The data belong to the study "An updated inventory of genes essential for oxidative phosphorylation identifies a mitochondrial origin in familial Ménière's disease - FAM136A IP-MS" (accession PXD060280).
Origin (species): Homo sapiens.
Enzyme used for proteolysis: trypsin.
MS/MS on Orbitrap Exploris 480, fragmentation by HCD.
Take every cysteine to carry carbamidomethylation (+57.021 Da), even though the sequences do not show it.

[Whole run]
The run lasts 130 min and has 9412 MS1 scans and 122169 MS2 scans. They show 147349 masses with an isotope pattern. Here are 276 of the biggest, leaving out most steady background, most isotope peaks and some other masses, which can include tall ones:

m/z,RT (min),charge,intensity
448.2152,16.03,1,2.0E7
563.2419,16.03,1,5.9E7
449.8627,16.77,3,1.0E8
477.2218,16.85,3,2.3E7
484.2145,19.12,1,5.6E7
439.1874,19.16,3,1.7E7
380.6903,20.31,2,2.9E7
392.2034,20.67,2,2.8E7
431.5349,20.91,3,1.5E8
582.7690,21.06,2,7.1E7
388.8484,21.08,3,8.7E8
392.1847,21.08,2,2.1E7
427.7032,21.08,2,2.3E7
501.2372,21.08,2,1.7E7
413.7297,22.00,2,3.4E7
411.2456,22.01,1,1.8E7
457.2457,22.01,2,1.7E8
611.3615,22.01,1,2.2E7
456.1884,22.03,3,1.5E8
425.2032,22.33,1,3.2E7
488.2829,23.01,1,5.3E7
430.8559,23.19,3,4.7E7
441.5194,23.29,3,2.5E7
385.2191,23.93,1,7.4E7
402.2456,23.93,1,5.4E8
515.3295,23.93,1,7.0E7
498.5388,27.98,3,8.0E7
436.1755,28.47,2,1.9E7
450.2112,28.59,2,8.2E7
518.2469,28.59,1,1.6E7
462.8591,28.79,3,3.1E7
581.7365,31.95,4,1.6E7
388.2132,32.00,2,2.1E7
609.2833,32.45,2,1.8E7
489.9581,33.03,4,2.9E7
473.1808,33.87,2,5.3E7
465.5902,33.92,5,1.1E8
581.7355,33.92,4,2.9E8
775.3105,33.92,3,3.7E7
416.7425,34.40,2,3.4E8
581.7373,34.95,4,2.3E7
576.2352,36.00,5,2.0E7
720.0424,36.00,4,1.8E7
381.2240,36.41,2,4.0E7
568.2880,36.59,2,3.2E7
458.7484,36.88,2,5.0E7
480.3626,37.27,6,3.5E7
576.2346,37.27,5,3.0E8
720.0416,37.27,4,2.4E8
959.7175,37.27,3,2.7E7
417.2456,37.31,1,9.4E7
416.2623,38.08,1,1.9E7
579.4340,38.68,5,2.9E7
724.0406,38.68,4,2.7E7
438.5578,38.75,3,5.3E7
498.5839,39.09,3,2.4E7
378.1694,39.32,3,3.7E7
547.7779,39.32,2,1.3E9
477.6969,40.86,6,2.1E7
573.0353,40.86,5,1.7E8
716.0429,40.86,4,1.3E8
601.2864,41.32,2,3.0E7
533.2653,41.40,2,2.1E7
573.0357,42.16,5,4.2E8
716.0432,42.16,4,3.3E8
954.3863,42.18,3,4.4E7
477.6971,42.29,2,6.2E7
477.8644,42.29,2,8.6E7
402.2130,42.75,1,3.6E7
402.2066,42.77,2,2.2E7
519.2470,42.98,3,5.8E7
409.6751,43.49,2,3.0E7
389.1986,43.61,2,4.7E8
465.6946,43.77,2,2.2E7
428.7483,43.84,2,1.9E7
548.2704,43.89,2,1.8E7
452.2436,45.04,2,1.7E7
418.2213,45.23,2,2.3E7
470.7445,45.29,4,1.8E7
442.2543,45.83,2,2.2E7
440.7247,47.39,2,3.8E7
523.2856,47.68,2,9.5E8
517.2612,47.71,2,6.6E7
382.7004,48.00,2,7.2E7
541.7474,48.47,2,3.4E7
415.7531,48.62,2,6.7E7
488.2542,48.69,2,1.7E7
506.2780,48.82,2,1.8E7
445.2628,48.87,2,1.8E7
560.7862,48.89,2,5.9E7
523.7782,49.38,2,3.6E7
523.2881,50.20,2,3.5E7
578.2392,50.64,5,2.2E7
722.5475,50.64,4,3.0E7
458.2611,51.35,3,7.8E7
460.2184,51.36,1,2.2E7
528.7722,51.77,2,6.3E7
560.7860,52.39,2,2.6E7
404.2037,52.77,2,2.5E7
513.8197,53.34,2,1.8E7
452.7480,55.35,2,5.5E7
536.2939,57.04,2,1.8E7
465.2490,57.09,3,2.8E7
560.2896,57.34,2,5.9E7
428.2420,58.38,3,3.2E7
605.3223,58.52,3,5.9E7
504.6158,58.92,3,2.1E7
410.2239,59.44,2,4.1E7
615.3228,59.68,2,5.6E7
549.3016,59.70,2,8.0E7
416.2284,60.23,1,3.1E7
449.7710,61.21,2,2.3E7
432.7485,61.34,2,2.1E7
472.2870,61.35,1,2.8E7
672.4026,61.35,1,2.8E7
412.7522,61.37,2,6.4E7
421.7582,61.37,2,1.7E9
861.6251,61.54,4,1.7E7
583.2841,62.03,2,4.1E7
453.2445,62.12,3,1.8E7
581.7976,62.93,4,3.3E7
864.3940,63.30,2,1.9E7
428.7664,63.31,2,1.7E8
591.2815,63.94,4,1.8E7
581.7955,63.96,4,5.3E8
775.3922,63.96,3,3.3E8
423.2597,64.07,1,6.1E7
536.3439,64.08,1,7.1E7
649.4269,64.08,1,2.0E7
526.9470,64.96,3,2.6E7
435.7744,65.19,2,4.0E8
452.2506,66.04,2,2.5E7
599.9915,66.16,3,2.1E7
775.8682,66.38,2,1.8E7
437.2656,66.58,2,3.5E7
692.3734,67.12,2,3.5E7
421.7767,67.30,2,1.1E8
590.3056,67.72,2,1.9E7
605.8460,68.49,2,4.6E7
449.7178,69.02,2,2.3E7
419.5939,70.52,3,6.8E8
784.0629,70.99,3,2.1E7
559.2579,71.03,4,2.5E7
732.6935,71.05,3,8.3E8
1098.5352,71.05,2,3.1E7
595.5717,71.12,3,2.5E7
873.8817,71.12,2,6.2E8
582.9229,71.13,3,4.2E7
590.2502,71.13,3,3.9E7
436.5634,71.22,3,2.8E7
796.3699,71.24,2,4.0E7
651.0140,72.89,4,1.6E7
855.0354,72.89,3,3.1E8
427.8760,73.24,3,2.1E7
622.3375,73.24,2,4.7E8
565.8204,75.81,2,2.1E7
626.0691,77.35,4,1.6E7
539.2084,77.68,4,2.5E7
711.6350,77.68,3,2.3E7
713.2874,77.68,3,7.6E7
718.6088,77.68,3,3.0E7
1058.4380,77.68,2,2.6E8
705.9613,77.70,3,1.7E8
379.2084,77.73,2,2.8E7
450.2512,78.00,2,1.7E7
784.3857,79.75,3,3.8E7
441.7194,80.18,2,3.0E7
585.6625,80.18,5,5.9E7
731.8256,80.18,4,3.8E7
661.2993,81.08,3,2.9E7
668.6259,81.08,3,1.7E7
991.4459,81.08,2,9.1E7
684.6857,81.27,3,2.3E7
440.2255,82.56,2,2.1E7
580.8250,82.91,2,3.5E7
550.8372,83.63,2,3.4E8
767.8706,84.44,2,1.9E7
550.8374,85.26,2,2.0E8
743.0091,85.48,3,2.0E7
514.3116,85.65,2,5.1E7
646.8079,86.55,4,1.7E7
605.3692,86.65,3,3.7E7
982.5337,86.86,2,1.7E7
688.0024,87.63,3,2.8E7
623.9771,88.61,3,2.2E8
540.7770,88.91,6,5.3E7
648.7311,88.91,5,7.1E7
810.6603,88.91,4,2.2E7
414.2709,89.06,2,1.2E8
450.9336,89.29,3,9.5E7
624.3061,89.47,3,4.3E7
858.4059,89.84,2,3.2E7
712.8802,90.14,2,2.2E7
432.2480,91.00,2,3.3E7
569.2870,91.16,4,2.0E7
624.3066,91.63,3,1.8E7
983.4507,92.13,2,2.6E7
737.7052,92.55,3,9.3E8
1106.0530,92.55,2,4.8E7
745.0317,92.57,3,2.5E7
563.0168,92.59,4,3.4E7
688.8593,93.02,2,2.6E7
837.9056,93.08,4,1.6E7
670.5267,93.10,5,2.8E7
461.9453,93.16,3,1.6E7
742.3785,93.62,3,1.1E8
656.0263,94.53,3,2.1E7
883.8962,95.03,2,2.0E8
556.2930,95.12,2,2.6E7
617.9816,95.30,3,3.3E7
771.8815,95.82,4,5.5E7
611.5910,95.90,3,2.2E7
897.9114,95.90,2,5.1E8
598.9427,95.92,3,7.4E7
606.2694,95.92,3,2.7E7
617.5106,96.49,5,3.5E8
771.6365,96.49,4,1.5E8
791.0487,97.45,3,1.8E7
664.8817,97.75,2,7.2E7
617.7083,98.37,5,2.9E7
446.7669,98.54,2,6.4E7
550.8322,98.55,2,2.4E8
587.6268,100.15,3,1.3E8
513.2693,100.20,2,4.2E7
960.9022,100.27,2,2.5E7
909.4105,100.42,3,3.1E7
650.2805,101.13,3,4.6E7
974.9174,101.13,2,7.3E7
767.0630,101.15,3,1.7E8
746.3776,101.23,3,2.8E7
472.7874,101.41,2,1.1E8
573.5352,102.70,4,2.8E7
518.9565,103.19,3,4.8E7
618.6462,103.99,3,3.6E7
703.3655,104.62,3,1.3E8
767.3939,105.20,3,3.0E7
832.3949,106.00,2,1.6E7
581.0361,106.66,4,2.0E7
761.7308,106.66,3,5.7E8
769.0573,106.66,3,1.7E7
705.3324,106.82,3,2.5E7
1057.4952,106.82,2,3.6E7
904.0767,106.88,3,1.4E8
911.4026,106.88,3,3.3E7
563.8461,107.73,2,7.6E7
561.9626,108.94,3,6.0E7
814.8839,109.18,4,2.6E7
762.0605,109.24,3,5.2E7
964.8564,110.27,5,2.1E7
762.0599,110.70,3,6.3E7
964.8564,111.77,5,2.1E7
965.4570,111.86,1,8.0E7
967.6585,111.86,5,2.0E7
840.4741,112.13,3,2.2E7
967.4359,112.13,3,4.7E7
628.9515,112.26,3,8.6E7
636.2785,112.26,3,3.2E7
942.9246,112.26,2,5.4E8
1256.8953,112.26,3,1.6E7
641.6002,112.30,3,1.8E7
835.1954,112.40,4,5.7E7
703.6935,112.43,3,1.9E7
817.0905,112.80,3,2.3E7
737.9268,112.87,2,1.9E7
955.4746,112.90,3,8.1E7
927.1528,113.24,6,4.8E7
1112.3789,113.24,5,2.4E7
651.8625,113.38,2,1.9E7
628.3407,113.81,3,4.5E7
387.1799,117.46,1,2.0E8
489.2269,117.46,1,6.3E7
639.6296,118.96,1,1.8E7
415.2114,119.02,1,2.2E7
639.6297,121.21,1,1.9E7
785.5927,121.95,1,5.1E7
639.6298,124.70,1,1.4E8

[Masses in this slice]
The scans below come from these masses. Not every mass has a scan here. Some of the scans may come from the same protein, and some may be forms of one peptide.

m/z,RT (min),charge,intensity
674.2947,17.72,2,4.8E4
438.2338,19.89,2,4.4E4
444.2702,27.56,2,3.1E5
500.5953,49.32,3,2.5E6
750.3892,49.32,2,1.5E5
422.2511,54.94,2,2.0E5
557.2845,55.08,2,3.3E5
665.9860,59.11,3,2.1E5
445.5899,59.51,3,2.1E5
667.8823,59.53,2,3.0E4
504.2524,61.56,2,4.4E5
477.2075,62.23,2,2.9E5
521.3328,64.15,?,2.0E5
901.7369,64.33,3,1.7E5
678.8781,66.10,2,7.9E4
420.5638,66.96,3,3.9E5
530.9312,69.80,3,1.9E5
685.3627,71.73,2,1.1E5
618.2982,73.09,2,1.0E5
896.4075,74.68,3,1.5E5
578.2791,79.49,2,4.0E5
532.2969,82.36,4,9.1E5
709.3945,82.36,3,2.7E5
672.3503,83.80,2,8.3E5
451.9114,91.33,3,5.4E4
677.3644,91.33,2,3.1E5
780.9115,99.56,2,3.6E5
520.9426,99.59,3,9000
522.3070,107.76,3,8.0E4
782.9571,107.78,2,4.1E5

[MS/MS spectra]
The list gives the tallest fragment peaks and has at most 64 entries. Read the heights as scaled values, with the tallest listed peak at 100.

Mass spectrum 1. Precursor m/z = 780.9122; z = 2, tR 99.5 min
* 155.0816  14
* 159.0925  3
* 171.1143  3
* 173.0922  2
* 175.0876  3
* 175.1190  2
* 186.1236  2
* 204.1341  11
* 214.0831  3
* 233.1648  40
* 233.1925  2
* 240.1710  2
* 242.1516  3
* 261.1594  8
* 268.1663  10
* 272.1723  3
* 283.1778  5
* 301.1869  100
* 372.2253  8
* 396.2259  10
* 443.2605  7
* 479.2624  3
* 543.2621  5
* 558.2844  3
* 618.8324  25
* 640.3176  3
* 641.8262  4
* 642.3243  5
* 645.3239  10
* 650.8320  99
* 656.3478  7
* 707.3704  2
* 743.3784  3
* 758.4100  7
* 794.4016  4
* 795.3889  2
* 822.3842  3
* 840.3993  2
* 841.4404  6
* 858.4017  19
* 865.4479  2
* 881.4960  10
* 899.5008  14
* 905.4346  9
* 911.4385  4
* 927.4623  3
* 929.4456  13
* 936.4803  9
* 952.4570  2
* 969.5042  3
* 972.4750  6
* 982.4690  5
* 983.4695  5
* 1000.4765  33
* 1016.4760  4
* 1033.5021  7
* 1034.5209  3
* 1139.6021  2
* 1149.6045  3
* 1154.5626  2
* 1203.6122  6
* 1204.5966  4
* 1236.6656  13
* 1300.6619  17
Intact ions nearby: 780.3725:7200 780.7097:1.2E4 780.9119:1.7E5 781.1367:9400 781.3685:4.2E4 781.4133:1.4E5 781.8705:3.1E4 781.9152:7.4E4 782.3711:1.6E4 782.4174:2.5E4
Sequences that fit:
1) FIPGLQM(ox)LSDAAPGK (99%)
Matched peaks: 301.1869 [y3]; 650.8320 [y13^2+]; 233.1648 [a2]; 618.8324 [y13-64^2+]; 1300.6619 [y13]; 155.0816 [internal PG]; 1236.6656 [y13-64]; 204.1341 [y2]; 268.1663 [internal IPG]; 645.3239 [y7]; 396.2259 [internal PGLQ]; 905.4346 [y9]; 261.1594 [b2]; 372.2253 [y4]; 656.3478 [internal PGLQM(ox)L]; 758.4100 [y8]; 1033.5021 [y10]; 443.2605 [y5]; 1203.6122 [y12]; 841.4404 [y9-64]; 543.2621 [internal PGLQM(ox)]; 283.1778 [y3-18]; 642.3243 [y13-17^2+]; 641.8262 [y13-18^2+]; 1016.4760 [y10-17]; 558.2844 [y6]; 171.1143 [internal GL]; 242.1516 [internal LQ]; 969.5042 [y10-64]; 707.3704 [y14^2+]; 1139.6021 [y12-64]; 186.1236 [y2-18]

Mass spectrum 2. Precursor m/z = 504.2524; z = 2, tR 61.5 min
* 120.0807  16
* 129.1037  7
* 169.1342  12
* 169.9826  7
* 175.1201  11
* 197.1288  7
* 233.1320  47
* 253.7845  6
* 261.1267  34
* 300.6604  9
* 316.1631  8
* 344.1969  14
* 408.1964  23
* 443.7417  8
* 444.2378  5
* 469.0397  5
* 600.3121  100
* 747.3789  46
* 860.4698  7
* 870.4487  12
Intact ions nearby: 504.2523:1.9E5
Sequences that fit:
1) M(ox)LFPEAQR (99%)
Matched peaks: 600.3121 [y5]; 233.1320 [a2]; 747.3789 [y6]; 261.1267 [b2]; 408.1964 [b3]; 120.0807 [Imm-F]; 344.1969 [b3-64]; 175.1201 [y1]; 300.6604 [y5^2+]; 197.1288 [b2-64]; 860.4698 [y7]

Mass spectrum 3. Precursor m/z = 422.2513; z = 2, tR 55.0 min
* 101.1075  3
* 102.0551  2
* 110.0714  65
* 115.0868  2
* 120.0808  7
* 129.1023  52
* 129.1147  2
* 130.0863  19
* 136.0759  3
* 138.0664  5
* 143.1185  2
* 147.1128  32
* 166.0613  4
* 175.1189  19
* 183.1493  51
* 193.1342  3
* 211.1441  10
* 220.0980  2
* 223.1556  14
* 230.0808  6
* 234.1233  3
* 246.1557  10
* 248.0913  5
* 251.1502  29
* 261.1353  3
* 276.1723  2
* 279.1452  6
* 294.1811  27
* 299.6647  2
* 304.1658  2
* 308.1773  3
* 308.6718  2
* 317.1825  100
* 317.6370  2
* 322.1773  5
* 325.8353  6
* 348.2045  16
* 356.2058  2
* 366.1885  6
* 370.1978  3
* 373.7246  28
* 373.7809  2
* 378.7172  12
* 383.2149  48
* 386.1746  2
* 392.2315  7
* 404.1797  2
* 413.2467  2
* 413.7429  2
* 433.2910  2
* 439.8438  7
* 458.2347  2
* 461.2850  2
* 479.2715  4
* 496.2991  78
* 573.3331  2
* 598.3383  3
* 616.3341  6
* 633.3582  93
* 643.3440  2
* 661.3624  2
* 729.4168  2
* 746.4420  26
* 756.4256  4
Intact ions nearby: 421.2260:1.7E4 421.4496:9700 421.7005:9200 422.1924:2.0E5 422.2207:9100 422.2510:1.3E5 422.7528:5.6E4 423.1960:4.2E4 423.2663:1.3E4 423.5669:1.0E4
Sequences that fit:
1) PLHLHAR (99%)
Matched peaks: 317.1825 [y5^2+]; 633.3582 [y5]; 496.2991 [y4]; 110.0714 [Imm-H]; 183.1493 [a2]; 383.2149 [y3]; 251.1502 [internal LH]; 373.7246 [y6^2+]; 746.4420 [y6]; 175.1189 [y1]; 348.2045 [b3]; 223.1556 [internal LH-28]; 246.1557 [y2]; 211.1441 [b2]; 366.1885 [y3-17]; 616.3341 [y5-17]; 479.2715 [y4-17]; 193.1342 [b2-18]; 461.2850 [b4]; 129.1147 [Imm-R]; 308.6718 [y5-17^2+]; 729.4168 [y6-17]; 433.2910 [a4]; 413.2467 [p-18^2+]

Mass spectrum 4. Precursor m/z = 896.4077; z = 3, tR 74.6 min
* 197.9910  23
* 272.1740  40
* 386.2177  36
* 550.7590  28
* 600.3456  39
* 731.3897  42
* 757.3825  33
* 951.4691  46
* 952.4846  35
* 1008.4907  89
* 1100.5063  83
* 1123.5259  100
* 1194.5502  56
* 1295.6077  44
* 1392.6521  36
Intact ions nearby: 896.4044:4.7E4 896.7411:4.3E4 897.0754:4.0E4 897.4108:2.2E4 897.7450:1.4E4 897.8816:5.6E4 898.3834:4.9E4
Sequences that fit:
1) RQLEETNNDYETADGGYMTLNPR (99%)
Matched peaks: 1123.5259 [y10]; 1008.4907 [y9]; 1100.5063 [b9]; 1194.5502 [y11]; 951.4691 [y8]; 1295.6077 [y12]; 731.3897 [y6]; 272.1740 [y2]; 600.3456 [y5]; 386.2177 [y3]; 757.3825 [b6]; 550.7590 [b9^2+]

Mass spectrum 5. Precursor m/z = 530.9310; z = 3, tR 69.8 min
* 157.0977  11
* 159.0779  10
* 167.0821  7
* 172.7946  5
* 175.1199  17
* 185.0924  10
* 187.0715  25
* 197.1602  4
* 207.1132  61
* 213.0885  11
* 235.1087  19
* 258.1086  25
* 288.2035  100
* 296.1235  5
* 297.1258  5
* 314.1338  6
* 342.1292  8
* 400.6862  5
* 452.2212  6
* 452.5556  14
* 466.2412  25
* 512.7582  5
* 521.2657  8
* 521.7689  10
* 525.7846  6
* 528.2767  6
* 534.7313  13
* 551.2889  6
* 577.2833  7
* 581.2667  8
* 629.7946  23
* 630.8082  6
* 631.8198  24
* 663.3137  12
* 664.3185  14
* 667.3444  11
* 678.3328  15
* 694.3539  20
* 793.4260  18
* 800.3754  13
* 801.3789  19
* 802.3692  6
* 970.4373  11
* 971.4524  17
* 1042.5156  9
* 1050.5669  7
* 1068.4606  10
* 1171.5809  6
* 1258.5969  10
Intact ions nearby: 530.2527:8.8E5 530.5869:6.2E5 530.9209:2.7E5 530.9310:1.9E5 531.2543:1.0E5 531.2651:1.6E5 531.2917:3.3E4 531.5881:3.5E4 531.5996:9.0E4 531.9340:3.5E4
Sequences that fit:
1) ADAAPDEKVLDSGFR (99%)
Matched peaks: 258.1086 [b3]; 466.2412 [y4]; 187.0715 [b2]; 631.8198 [y11^2+]; 694.3539 [y6]; 793.4260 [y7]; 175.1199 [y1]; 667.3444 [y12^2+]; 159.0779 [a2]; 342.1292 [internal PDE]; 581.2667 [y5]; 1050.5669 [y9]; 525.7846 [y9^2+]

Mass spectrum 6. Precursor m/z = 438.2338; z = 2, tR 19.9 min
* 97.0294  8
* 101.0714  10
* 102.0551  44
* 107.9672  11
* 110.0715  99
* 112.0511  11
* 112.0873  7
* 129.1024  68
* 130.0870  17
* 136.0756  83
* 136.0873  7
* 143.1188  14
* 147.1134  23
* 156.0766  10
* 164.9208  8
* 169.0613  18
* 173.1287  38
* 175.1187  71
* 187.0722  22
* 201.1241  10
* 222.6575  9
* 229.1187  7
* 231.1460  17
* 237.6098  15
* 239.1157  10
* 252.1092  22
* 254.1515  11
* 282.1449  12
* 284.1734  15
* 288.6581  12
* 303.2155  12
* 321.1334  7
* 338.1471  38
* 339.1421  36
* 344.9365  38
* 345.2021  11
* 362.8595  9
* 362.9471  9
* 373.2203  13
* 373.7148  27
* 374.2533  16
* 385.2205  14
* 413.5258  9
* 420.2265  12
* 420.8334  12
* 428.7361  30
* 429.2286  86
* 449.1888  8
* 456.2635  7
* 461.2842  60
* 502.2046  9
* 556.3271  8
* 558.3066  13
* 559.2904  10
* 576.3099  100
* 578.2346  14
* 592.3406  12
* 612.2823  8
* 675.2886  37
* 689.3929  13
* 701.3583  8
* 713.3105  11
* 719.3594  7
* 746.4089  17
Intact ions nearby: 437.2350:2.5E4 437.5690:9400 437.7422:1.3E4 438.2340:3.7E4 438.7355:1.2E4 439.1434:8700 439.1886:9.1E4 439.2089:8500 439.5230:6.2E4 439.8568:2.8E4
Sequences that fit:
1) EGLDSAKR (99%)
Matched peaks: 576.3099 [y5]; 429.2286 [p-18^2+]; 175.1187 [y1]; 461.2842 [y4]; 102.0551 [a1]; 373.7148 [y7^2+]; 187.0722 [b2]; 169.0613 [b2-18]; 746.4089 [y7]; 231.1460 [y4^2+]; 374.2533 [y3]; 689.3929 [y6]; 558.3066 [y5-18]; 282.1449 [b3-18]; 303.2155 [y2]; 288.6581 [y5^2+]; 345.2021 [y6^2+]; 201.1241 [internal LD-28]; 559.2904 [y5-17]; 502.2046 [b5]; 701.3583 [b7]; 112.0873 [Imm-R-17]; 229.1187 [internal LD]

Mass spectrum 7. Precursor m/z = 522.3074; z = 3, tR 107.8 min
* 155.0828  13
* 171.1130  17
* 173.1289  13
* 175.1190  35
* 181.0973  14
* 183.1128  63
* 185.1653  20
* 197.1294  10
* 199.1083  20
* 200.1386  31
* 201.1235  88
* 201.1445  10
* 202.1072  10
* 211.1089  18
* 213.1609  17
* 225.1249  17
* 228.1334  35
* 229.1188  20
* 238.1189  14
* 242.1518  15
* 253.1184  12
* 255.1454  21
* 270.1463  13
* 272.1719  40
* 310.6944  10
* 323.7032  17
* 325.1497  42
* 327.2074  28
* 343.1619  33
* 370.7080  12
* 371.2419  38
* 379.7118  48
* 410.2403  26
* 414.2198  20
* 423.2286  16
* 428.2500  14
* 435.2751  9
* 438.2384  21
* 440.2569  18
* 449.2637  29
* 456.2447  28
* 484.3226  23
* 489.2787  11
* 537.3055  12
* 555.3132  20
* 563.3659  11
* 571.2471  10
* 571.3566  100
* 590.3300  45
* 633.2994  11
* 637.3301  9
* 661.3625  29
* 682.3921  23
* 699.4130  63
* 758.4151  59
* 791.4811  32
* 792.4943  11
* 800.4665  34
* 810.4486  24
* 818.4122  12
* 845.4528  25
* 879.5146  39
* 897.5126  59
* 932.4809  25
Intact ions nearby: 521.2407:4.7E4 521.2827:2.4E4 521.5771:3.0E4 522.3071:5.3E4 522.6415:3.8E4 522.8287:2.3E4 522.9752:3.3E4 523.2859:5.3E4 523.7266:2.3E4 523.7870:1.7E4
Sequences that fit:
1) EVNIVLPTQSIVPR (99%)
Matched peaks: 571.3566 [y5]; 201.1235 [a2]; 699.4130 [y6]; 897.5126 [y8]; 325.1497 [b3-18]; 272.1719 [y2]; 879.5146 [y8-18]; 371.2419 [y3]; 175.1190 [y1]; 228.1334 [internal NI]; 800.4665 [y7]; 343.1619 [b3]; 200.1386 [internal NI-28]; 449.2637 [y8^2+]; 456.2447 [b4]; 682.3921 [y6-17]; 484.3226 [y4]; 438.2384 [b4-18]; 255.1454 [y2-17]; 185.1653 [internal IV-28]; 555.3132 [b5]; 229.1188 [b2]; 199.1083 [internal PT]; 440.2569 [y8-18^2+]; 211.1089 [b2-18]; 213.1609 [internal IV]; 171.1130 [internal PT-28]; 181.0973 [internal PT-18]; 428.2500 [a4]; 537.3055 [b5-18]; 201.1445 [internal NI-28 13C]; 197.1294 [internal VP]

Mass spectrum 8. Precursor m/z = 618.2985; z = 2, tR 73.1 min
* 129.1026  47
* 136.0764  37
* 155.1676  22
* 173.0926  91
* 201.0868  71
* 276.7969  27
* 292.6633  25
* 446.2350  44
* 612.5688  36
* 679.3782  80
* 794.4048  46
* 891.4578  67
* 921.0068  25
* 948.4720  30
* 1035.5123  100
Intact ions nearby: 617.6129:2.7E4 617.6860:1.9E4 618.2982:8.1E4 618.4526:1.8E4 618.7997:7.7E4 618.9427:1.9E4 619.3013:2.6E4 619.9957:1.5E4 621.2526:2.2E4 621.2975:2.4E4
Sequences that fit:
1) AESGPDLRYEV (99%)
Matched peaks: 1035.5123 [y9]; 173.0926 [a2]; 679.3782 [y5]; 201.0868 [b2]; 891.4578 [y7]; 794.4048 [y6]; 446.2350 [y7^2+]; 136.0764 [Imm-Y]; 948.4720 [y8]

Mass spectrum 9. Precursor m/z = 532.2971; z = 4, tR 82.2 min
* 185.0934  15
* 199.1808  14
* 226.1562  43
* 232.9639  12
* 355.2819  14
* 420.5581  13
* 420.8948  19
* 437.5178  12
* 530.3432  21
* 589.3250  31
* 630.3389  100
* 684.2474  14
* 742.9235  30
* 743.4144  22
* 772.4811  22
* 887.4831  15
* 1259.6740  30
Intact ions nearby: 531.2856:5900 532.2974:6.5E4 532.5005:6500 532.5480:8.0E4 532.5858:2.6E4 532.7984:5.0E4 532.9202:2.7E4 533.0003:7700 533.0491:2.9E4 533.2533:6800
Sequences that fit:
1) ETLQAVPKPGAFDLEQVKR (90%)
Matched peaks: 630.3389 [y11^2+]; 226.1562 [internal PK]; 742.9235 [y13^2+]; 1259.6740 [y11]; 772.4811 [y6]; 530.3432 [y4]; 420.8948 [y11^3+ 13C]; 887.4831 [y7]; 420.5581 [y11^3+]

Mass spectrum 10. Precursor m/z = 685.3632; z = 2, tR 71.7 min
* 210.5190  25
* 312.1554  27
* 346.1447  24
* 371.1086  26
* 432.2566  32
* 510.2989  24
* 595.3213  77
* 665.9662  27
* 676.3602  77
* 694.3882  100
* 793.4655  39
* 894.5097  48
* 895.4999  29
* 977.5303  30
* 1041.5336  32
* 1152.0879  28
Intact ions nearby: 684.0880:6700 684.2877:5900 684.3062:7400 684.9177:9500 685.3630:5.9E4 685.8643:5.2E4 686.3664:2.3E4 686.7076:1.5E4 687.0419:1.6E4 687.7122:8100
Sequences that fit:
1) QTVM(ox)TVVYGVTR (99%)
Matched peaks: 694.3882 [y6]; 595.3213 [y5]; 676.3602 [p-18^2+]; 894.5097 [y8]; 793.4655 [y7]; 432.2566 [y4]; 1041.5336 [y9]; 312.1554 [b3-17]

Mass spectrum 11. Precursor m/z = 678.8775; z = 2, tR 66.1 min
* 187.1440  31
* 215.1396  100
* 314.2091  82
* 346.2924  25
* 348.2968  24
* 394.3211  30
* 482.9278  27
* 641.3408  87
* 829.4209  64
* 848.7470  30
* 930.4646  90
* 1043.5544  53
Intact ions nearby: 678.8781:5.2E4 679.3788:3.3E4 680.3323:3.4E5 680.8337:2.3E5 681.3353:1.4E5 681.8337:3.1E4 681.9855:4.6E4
Sequences that fit:
1) TLVITSTPASPNR (90%)
Matched peaks: 215.1396 [b2]; 930.4646 [y9]; 641.3408 [y6]; 314.2091 [b3]; 829.4209 [y8]; 1043.5544 [y10]; 187.1440 [a2]

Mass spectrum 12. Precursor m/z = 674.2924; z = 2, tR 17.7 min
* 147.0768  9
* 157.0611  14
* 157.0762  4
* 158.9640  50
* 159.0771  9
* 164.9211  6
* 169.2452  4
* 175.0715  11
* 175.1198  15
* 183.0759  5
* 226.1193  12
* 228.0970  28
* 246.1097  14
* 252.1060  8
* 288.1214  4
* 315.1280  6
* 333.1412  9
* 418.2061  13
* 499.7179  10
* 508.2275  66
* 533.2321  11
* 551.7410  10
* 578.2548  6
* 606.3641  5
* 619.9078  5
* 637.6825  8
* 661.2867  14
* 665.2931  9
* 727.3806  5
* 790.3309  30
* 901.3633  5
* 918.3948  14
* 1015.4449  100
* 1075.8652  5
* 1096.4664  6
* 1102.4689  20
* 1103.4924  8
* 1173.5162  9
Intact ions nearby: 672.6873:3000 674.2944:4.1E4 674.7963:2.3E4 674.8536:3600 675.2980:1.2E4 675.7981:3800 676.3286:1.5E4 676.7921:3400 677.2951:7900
Sequences that fit:
1) SSASPQEQDQDR (99%)
Matched peaks: 1015.4449 [y8]; 508.2275 [y8^2+]; 790.3309 [y6]; 228.0970 [b3-18]; 1102.4689 [y9]; 175.1198 [y1]; 246.1097 [b3]; 661.2867 [y5]; 918.3948 [y7]; 157.0611 [b2-18]; 418.2061 [y3]; 226.1193 [internal PQ]; 533.2321 [y4]; 175.0715 [b2]; 499.7179 [y8-17^2+]; 551.7410 [y9^2+]; 665.2931 [p-18^2+]; 333.1412 [b4]; 147.0768 [a2]; 159.0771 [internal SA]; 1173.5162 [y10]; 315.1280 [b4-18]; 578.2548 [y10-18^2+]; 901.3633 [y7-17]

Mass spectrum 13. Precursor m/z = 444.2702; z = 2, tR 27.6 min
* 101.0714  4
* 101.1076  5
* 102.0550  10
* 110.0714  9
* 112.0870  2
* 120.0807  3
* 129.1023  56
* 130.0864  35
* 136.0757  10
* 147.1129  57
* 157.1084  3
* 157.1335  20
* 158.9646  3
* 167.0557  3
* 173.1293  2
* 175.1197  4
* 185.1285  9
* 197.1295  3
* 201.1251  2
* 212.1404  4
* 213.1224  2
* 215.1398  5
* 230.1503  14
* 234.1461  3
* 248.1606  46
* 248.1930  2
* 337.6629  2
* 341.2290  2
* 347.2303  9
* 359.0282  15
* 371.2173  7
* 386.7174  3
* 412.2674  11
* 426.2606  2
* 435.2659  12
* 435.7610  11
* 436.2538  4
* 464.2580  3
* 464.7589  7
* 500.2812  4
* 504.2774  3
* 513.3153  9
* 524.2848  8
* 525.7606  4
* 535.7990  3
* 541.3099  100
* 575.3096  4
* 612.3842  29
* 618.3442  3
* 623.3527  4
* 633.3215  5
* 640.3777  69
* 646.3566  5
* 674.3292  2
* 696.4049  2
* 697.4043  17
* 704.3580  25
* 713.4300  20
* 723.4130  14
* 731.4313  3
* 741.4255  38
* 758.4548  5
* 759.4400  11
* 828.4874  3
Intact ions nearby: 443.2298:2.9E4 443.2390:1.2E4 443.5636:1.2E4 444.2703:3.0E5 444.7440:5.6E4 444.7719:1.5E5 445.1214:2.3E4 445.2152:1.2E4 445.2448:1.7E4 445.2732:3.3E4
Sequences that fit:
1) RLAAEVTK (99%)
Matched peaks: 541.3099 [b5]; 640.3777 [b6]; 147.1129 [y1]; 129.1023 [y1-18]; 248.1606 [y2]; 741.4255 [b7]; 130.0864 [y1-17]; 612.3842 [a6]; 713.4300 [a7]; 157.1335 [internal LA-28]; 723.4130 [b7-18]; 230.1503 [y2-18]; 435.2659 [p-18^2+]; 435.7610 [p-17^2+]; 412.2674 [b4]; 102.0550 [Imm-E]; 185.1285 [internal LA]; 513.3153 [a5]; 347.2303 [y3]; 524.2848 [b5-17]; 371.2173 [b7^2+]; 101.1076 [Imm-K]; 623.3527 [b6-17]; 618.3442 [y6]; 731.4313 [y7]; 201.1251 [internal VT]; 341.2290 [b3]; 173.1293 [internal VT-28]; 112.0870 [Imm-R-17]

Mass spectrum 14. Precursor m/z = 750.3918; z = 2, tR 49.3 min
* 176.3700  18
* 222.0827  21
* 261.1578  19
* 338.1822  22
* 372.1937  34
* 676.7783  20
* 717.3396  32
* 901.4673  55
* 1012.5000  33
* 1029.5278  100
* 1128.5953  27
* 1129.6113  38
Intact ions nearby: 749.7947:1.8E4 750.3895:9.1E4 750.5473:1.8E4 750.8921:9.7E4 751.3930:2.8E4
Sequences that fit:
1) VSGQVQALQNHYR (90%)
Matched peaks: 1029.5278 [y8]; 901.4673 [y7]; 372.1937 [b4]; 1012.5000 [y8-17]; 717.3396 [y5]; 1128.5953 [y9]; 338.1822 [y2]

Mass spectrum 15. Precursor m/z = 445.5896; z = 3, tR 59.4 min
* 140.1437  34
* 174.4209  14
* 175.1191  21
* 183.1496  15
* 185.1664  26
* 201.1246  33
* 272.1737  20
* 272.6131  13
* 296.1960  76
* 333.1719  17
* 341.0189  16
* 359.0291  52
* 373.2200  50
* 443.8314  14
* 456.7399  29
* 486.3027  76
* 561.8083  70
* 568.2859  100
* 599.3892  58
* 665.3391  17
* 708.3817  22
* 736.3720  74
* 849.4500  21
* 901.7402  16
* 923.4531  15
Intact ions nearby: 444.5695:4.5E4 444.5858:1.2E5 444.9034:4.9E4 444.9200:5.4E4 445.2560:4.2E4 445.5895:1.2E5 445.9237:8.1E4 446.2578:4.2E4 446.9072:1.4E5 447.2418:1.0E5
Sequences that fit:
1) RPQADPALLTPR (99%)
Matched peaks: 568.2859 [b5]; 486.3027 [y4]; 736.3720 [b7]; 599.3892 [y5]; 373.2200 [y3]; 708.3817 [a7]; 175.1191 [y1]; 849.4500 [b8]; 272.1737 [y2]; 665.3391 [b6]; 333.1719 [b6^2+]

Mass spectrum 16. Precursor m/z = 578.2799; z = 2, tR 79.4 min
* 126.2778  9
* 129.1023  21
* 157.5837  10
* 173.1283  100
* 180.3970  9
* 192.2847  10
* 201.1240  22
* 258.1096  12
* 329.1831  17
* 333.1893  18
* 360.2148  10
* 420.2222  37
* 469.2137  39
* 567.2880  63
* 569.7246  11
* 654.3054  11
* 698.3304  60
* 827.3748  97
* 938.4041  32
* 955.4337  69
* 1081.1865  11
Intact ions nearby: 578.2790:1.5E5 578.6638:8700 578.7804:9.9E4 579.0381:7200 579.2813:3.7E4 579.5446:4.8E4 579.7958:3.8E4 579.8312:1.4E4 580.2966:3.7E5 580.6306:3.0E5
Sequences that fit:
1) SLQEMFSGTR (99%)
Matched peaks: 173.1283 [a2]; 827.3748 [y7]; 955.4337 [y8]; 567.2880 [y5]; 698.3304 [y6]; 469.2137 [y8-18^2+]; 420.2222 [y4]; 938.4041 [y8-17]; 201.1240 [b2]; 333.1893 [y3]; 329.1831 [b3]; 258.1096 [internal QE]

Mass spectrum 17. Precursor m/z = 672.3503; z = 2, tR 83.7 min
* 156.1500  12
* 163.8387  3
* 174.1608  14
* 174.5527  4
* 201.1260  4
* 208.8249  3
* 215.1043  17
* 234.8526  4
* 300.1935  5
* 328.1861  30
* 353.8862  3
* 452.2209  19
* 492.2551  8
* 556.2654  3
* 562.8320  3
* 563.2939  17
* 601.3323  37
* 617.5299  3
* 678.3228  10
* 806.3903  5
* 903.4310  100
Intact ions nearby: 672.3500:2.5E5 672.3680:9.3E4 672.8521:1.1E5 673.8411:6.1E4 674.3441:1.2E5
Sequences that fit:
1) VDLLPQDAPGYR (99%)
Matched peaks: 903.4310 [y8]; 328.1861 [b3]; 452.2209 [y8^2+]; 563.2939 [y5]; 215.1043 [b2]; 678.3228 [y6]; 492.2551 [y4]; 806.3903 [y7]; 300.1935 [a3]

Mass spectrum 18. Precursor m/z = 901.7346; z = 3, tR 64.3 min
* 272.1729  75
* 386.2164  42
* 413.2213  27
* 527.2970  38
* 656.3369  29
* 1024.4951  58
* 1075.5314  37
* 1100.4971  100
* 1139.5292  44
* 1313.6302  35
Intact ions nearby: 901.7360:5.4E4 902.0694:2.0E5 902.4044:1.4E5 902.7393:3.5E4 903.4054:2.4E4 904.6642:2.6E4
Relative to scan 4, this peptide measures about 15.98 Da heavier. Recurring here: scan 4's b9, y2 and y3. Moved by the same mass: that scan's y10 to 1139.5292.
Sequences that fit:
1) RQLEETNNDYETADGGYM(ox)TLNPR (90%)
Matched peaks: 1100.4971 [b9]; 272.1729 [y2]; 1024.4951 [y9]; 1139.5292 [y10]; 386.2164 [y3]; 527.2970 [b4]; 656.3369 [b5]

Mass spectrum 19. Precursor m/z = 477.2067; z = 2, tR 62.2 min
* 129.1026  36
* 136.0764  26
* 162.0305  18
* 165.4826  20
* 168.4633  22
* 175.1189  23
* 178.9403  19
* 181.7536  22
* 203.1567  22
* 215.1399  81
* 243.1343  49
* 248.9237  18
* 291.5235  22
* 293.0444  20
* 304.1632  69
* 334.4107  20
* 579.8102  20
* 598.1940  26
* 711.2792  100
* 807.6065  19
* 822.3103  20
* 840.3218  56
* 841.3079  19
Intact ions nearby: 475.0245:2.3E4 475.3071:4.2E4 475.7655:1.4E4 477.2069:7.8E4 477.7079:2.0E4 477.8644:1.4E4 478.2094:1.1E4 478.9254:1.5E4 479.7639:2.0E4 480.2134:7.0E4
Sequences that fit:
1) LEMEM(ox)ER (75%)
2) LEM(ox)EMER (20%)
Matched peaks (first sequence): 711.2792 [y5]; 215.1399 [a2]; 304.1632 [y2]; 840.3218 [y6]; 243.1343 [b2]; 175.1189 [y1]; 822.3103 [y6-18]

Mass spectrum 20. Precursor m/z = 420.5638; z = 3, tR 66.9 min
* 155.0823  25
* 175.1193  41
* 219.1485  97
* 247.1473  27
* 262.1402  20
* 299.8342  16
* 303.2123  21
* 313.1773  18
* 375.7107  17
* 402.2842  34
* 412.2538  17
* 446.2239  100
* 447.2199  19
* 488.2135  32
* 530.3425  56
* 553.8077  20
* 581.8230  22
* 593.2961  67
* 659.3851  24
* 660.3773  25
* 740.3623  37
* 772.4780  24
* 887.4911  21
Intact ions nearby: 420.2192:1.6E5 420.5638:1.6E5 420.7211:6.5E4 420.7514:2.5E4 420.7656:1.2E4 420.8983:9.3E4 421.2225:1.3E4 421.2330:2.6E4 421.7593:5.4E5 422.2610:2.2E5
Compared with scan 9, the neutral mass is about 866.49 Da lighter. Shared peaks include that scan's y4, y6 and y7.
Sequences that fit:
1) PGAFDLEQVKR (99%)
Matched peaks: 530.3425 [y4]; 175.1193 [y1]; 402.2842 [y3]; 488.2135 [b5]; 155.0823 [b2]; 772.4780 [y6]; 659.3851 [y5]; 581.8230 [y10^2+]; 303.2123 [y2]; 887.4911 [y7]

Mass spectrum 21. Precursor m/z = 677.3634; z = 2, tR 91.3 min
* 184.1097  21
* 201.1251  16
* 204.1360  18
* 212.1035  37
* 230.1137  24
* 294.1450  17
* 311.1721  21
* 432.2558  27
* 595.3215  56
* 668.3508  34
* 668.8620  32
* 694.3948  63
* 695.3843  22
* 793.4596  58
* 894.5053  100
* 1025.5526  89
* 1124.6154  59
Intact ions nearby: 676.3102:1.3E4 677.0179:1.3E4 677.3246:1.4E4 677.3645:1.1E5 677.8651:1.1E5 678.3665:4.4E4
Relative to scan 10, the neutral mass is about 16.00 Da lighter. Recurring here: that scan's y4, y5, y6, y7 and y8. Shifted by that mass: that scan's y9 to 1025.5526.
Sequences that fit:
1) QTVMTVVYGVTR (99%)
Matched peaks: 894.5053 [y8]; 1025.5526 [y9]; 694.3948 [y6]; 1124.6154 [y10]; 793.4596 [y7]; 595.3215 [y5]; 212.1035 [b2-18]; 432.2558 [y4]; 230.1137 [b2]; 311.1721 [b3-18]; 201.1251 [internal TV]

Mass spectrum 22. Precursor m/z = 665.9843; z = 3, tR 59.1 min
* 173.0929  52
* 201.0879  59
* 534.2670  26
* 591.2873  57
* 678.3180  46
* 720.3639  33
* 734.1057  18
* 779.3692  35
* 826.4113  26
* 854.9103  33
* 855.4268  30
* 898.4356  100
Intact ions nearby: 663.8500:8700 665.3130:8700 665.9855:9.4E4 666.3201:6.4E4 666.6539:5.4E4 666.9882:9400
Sequences that fit:
1) AESGPDLRYEVTSGGGGTSR (90%)
Matched peaks: 898.4356 [y18^2+]; 201.0879 [b2]; 591.2873 [y7]; 173.0929 [a2]; 678.3180 [y8]; 779.3692 [y9]; 854.9103 [y17^2+]; 720.3639 [y14^2+]; 534.2670 [y6]; 826.4113 [b8]

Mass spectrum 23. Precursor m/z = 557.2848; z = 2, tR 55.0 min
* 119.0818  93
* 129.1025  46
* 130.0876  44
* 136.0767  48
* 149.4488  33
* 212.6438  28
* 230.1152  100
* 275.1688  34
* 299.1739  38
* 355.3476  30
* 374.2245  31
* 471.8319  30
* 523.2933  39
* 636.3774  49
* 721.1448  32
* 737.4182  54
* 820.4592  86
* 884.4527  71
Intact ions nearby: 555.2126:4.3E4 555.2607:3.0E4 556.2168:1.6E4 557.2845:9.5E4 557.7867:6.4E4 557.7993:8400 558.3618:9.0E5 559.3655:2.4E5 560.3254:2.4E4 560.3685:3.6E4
Sequences that fit:
1) TQM(ox)TLTFQK (99%)
Matched peaks: 230.1152 [b2]; 820.4592 [y7-64]; 884.4527 [y7]; 737.4182 [y6]; 636.3774 [y5]; 129.1025 [y1-18]; 130.0876 [y1-17]; 523.2933 [y4]; 275.1688 [y2]

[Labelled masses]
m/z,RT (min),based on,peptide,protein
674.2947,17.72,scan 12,SSASPQEQDQDR,POLRMT
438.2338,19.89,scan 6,EGLDSAKR,YARS2
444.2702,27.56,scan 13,RLAAEVTK,YARS2
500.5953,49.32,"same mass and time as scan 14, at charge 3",VSGQVQALQNHYR,POLRMT
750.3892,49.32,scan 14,VSGQVQALQNHYR,POLRMT
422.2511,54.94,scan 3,PLHLHAR,RPUSD4 (or a close relative)
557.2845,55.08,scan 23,TQM(ox)TLTFQK,TFB1M
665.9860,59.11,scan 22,AESGPDLRYEVTSGGGGTSR,DSP
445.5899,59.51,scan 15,RPQADPALLTPR,MTIF2
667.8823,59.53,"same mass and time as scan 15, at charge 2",RPQADPALLTPR,MTIF2
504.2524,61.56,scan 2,M(ox)LFPEAQR,TFB1M
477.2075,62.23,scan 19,LEMEM(ox)ER (site uncertain),MYO18A
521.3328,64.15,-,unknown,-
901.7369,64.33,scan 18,RQLEETNNDYETADGGYM(ox)TLNPR,FCGR2A
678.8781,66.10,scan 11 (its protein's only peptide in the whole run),TLVITSTPASPNR,RAB3IL1 (rests on one peptide)
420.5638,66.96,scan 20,PGAFDLEQVKR,POLRMT
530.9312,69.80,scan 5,ADAAPDEKVLDSGFR,PIGR
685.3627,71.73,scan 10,QTVM(ox)TVVYGVTR,POLRMT
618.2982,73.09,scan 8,AESGPDLRYEV,DSP
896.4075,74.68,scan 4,RQLEETNNDYETADGGYMTLNPR,FCGR2A
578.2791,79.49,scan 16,SLQEMFSGTR,POLRMT
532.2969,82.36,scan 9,ETLQAVPKPGAFDLEQVKR,POLRMT
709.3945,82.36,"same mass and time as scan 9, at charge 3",ETLQAVPKPGAFDLEQVKR,POLRMT
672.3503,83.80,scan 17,VDLLPQDAPGYR,NOA1
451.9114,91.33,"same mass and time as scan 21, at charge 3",QTVMTVVYGVTR,POLRMT
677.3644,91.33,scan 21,QTVMTVVYGVTR,POLRMT
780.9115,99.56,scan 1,FIPGLQM(ox)LSDAAPGK,TFB1M
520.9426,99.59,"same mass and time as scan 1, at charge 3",FIPGLQM(ox)LSDAAPGK,TFB1M
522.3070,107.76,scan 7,EVNIVLPTQSIVPR,NOA1
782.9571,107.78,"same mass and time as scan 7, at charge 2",EVNIVLPTQSIVPR,NOA1

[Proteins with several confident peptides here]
- Scans 1, 2 and 23: 3 peptides of Dimethyladenosine transferase 1, mitochondrial (TFB1M, Q8WVM0). These scans cover residues 90-104, 170-178 and 266-273 of its 346 residues.
- Scans 6 and 13: 2 peptides of Tyrosine--tRNA ligase, mitochondrial (YARS2, Q9Y2Z4). These scans cover residues 348-355 and 361-368 of its 477 residues.
- Scans 7 and 17: 2 peptides of Nitric oxide-associated protein 1 (NOA1, Q8NC60). These scans cover residues 250-261 and 514-527 of its 698 residues.
- Scans 8 and 22: 2 peptides of Desmoplakin (DSP, P15924). These scans cover residues 20-39 of its 2871 residues.
- Scans 9, 10, 12, 14, 16, 20 and 21: 6 peptides of DNA-directed RNA polymerase, mitochondrial (POLRMT, O00411). These scans cover residues 42-53, 519-531, 992-1003, 1039-1048 and 1206-1224 of its 1230 residues.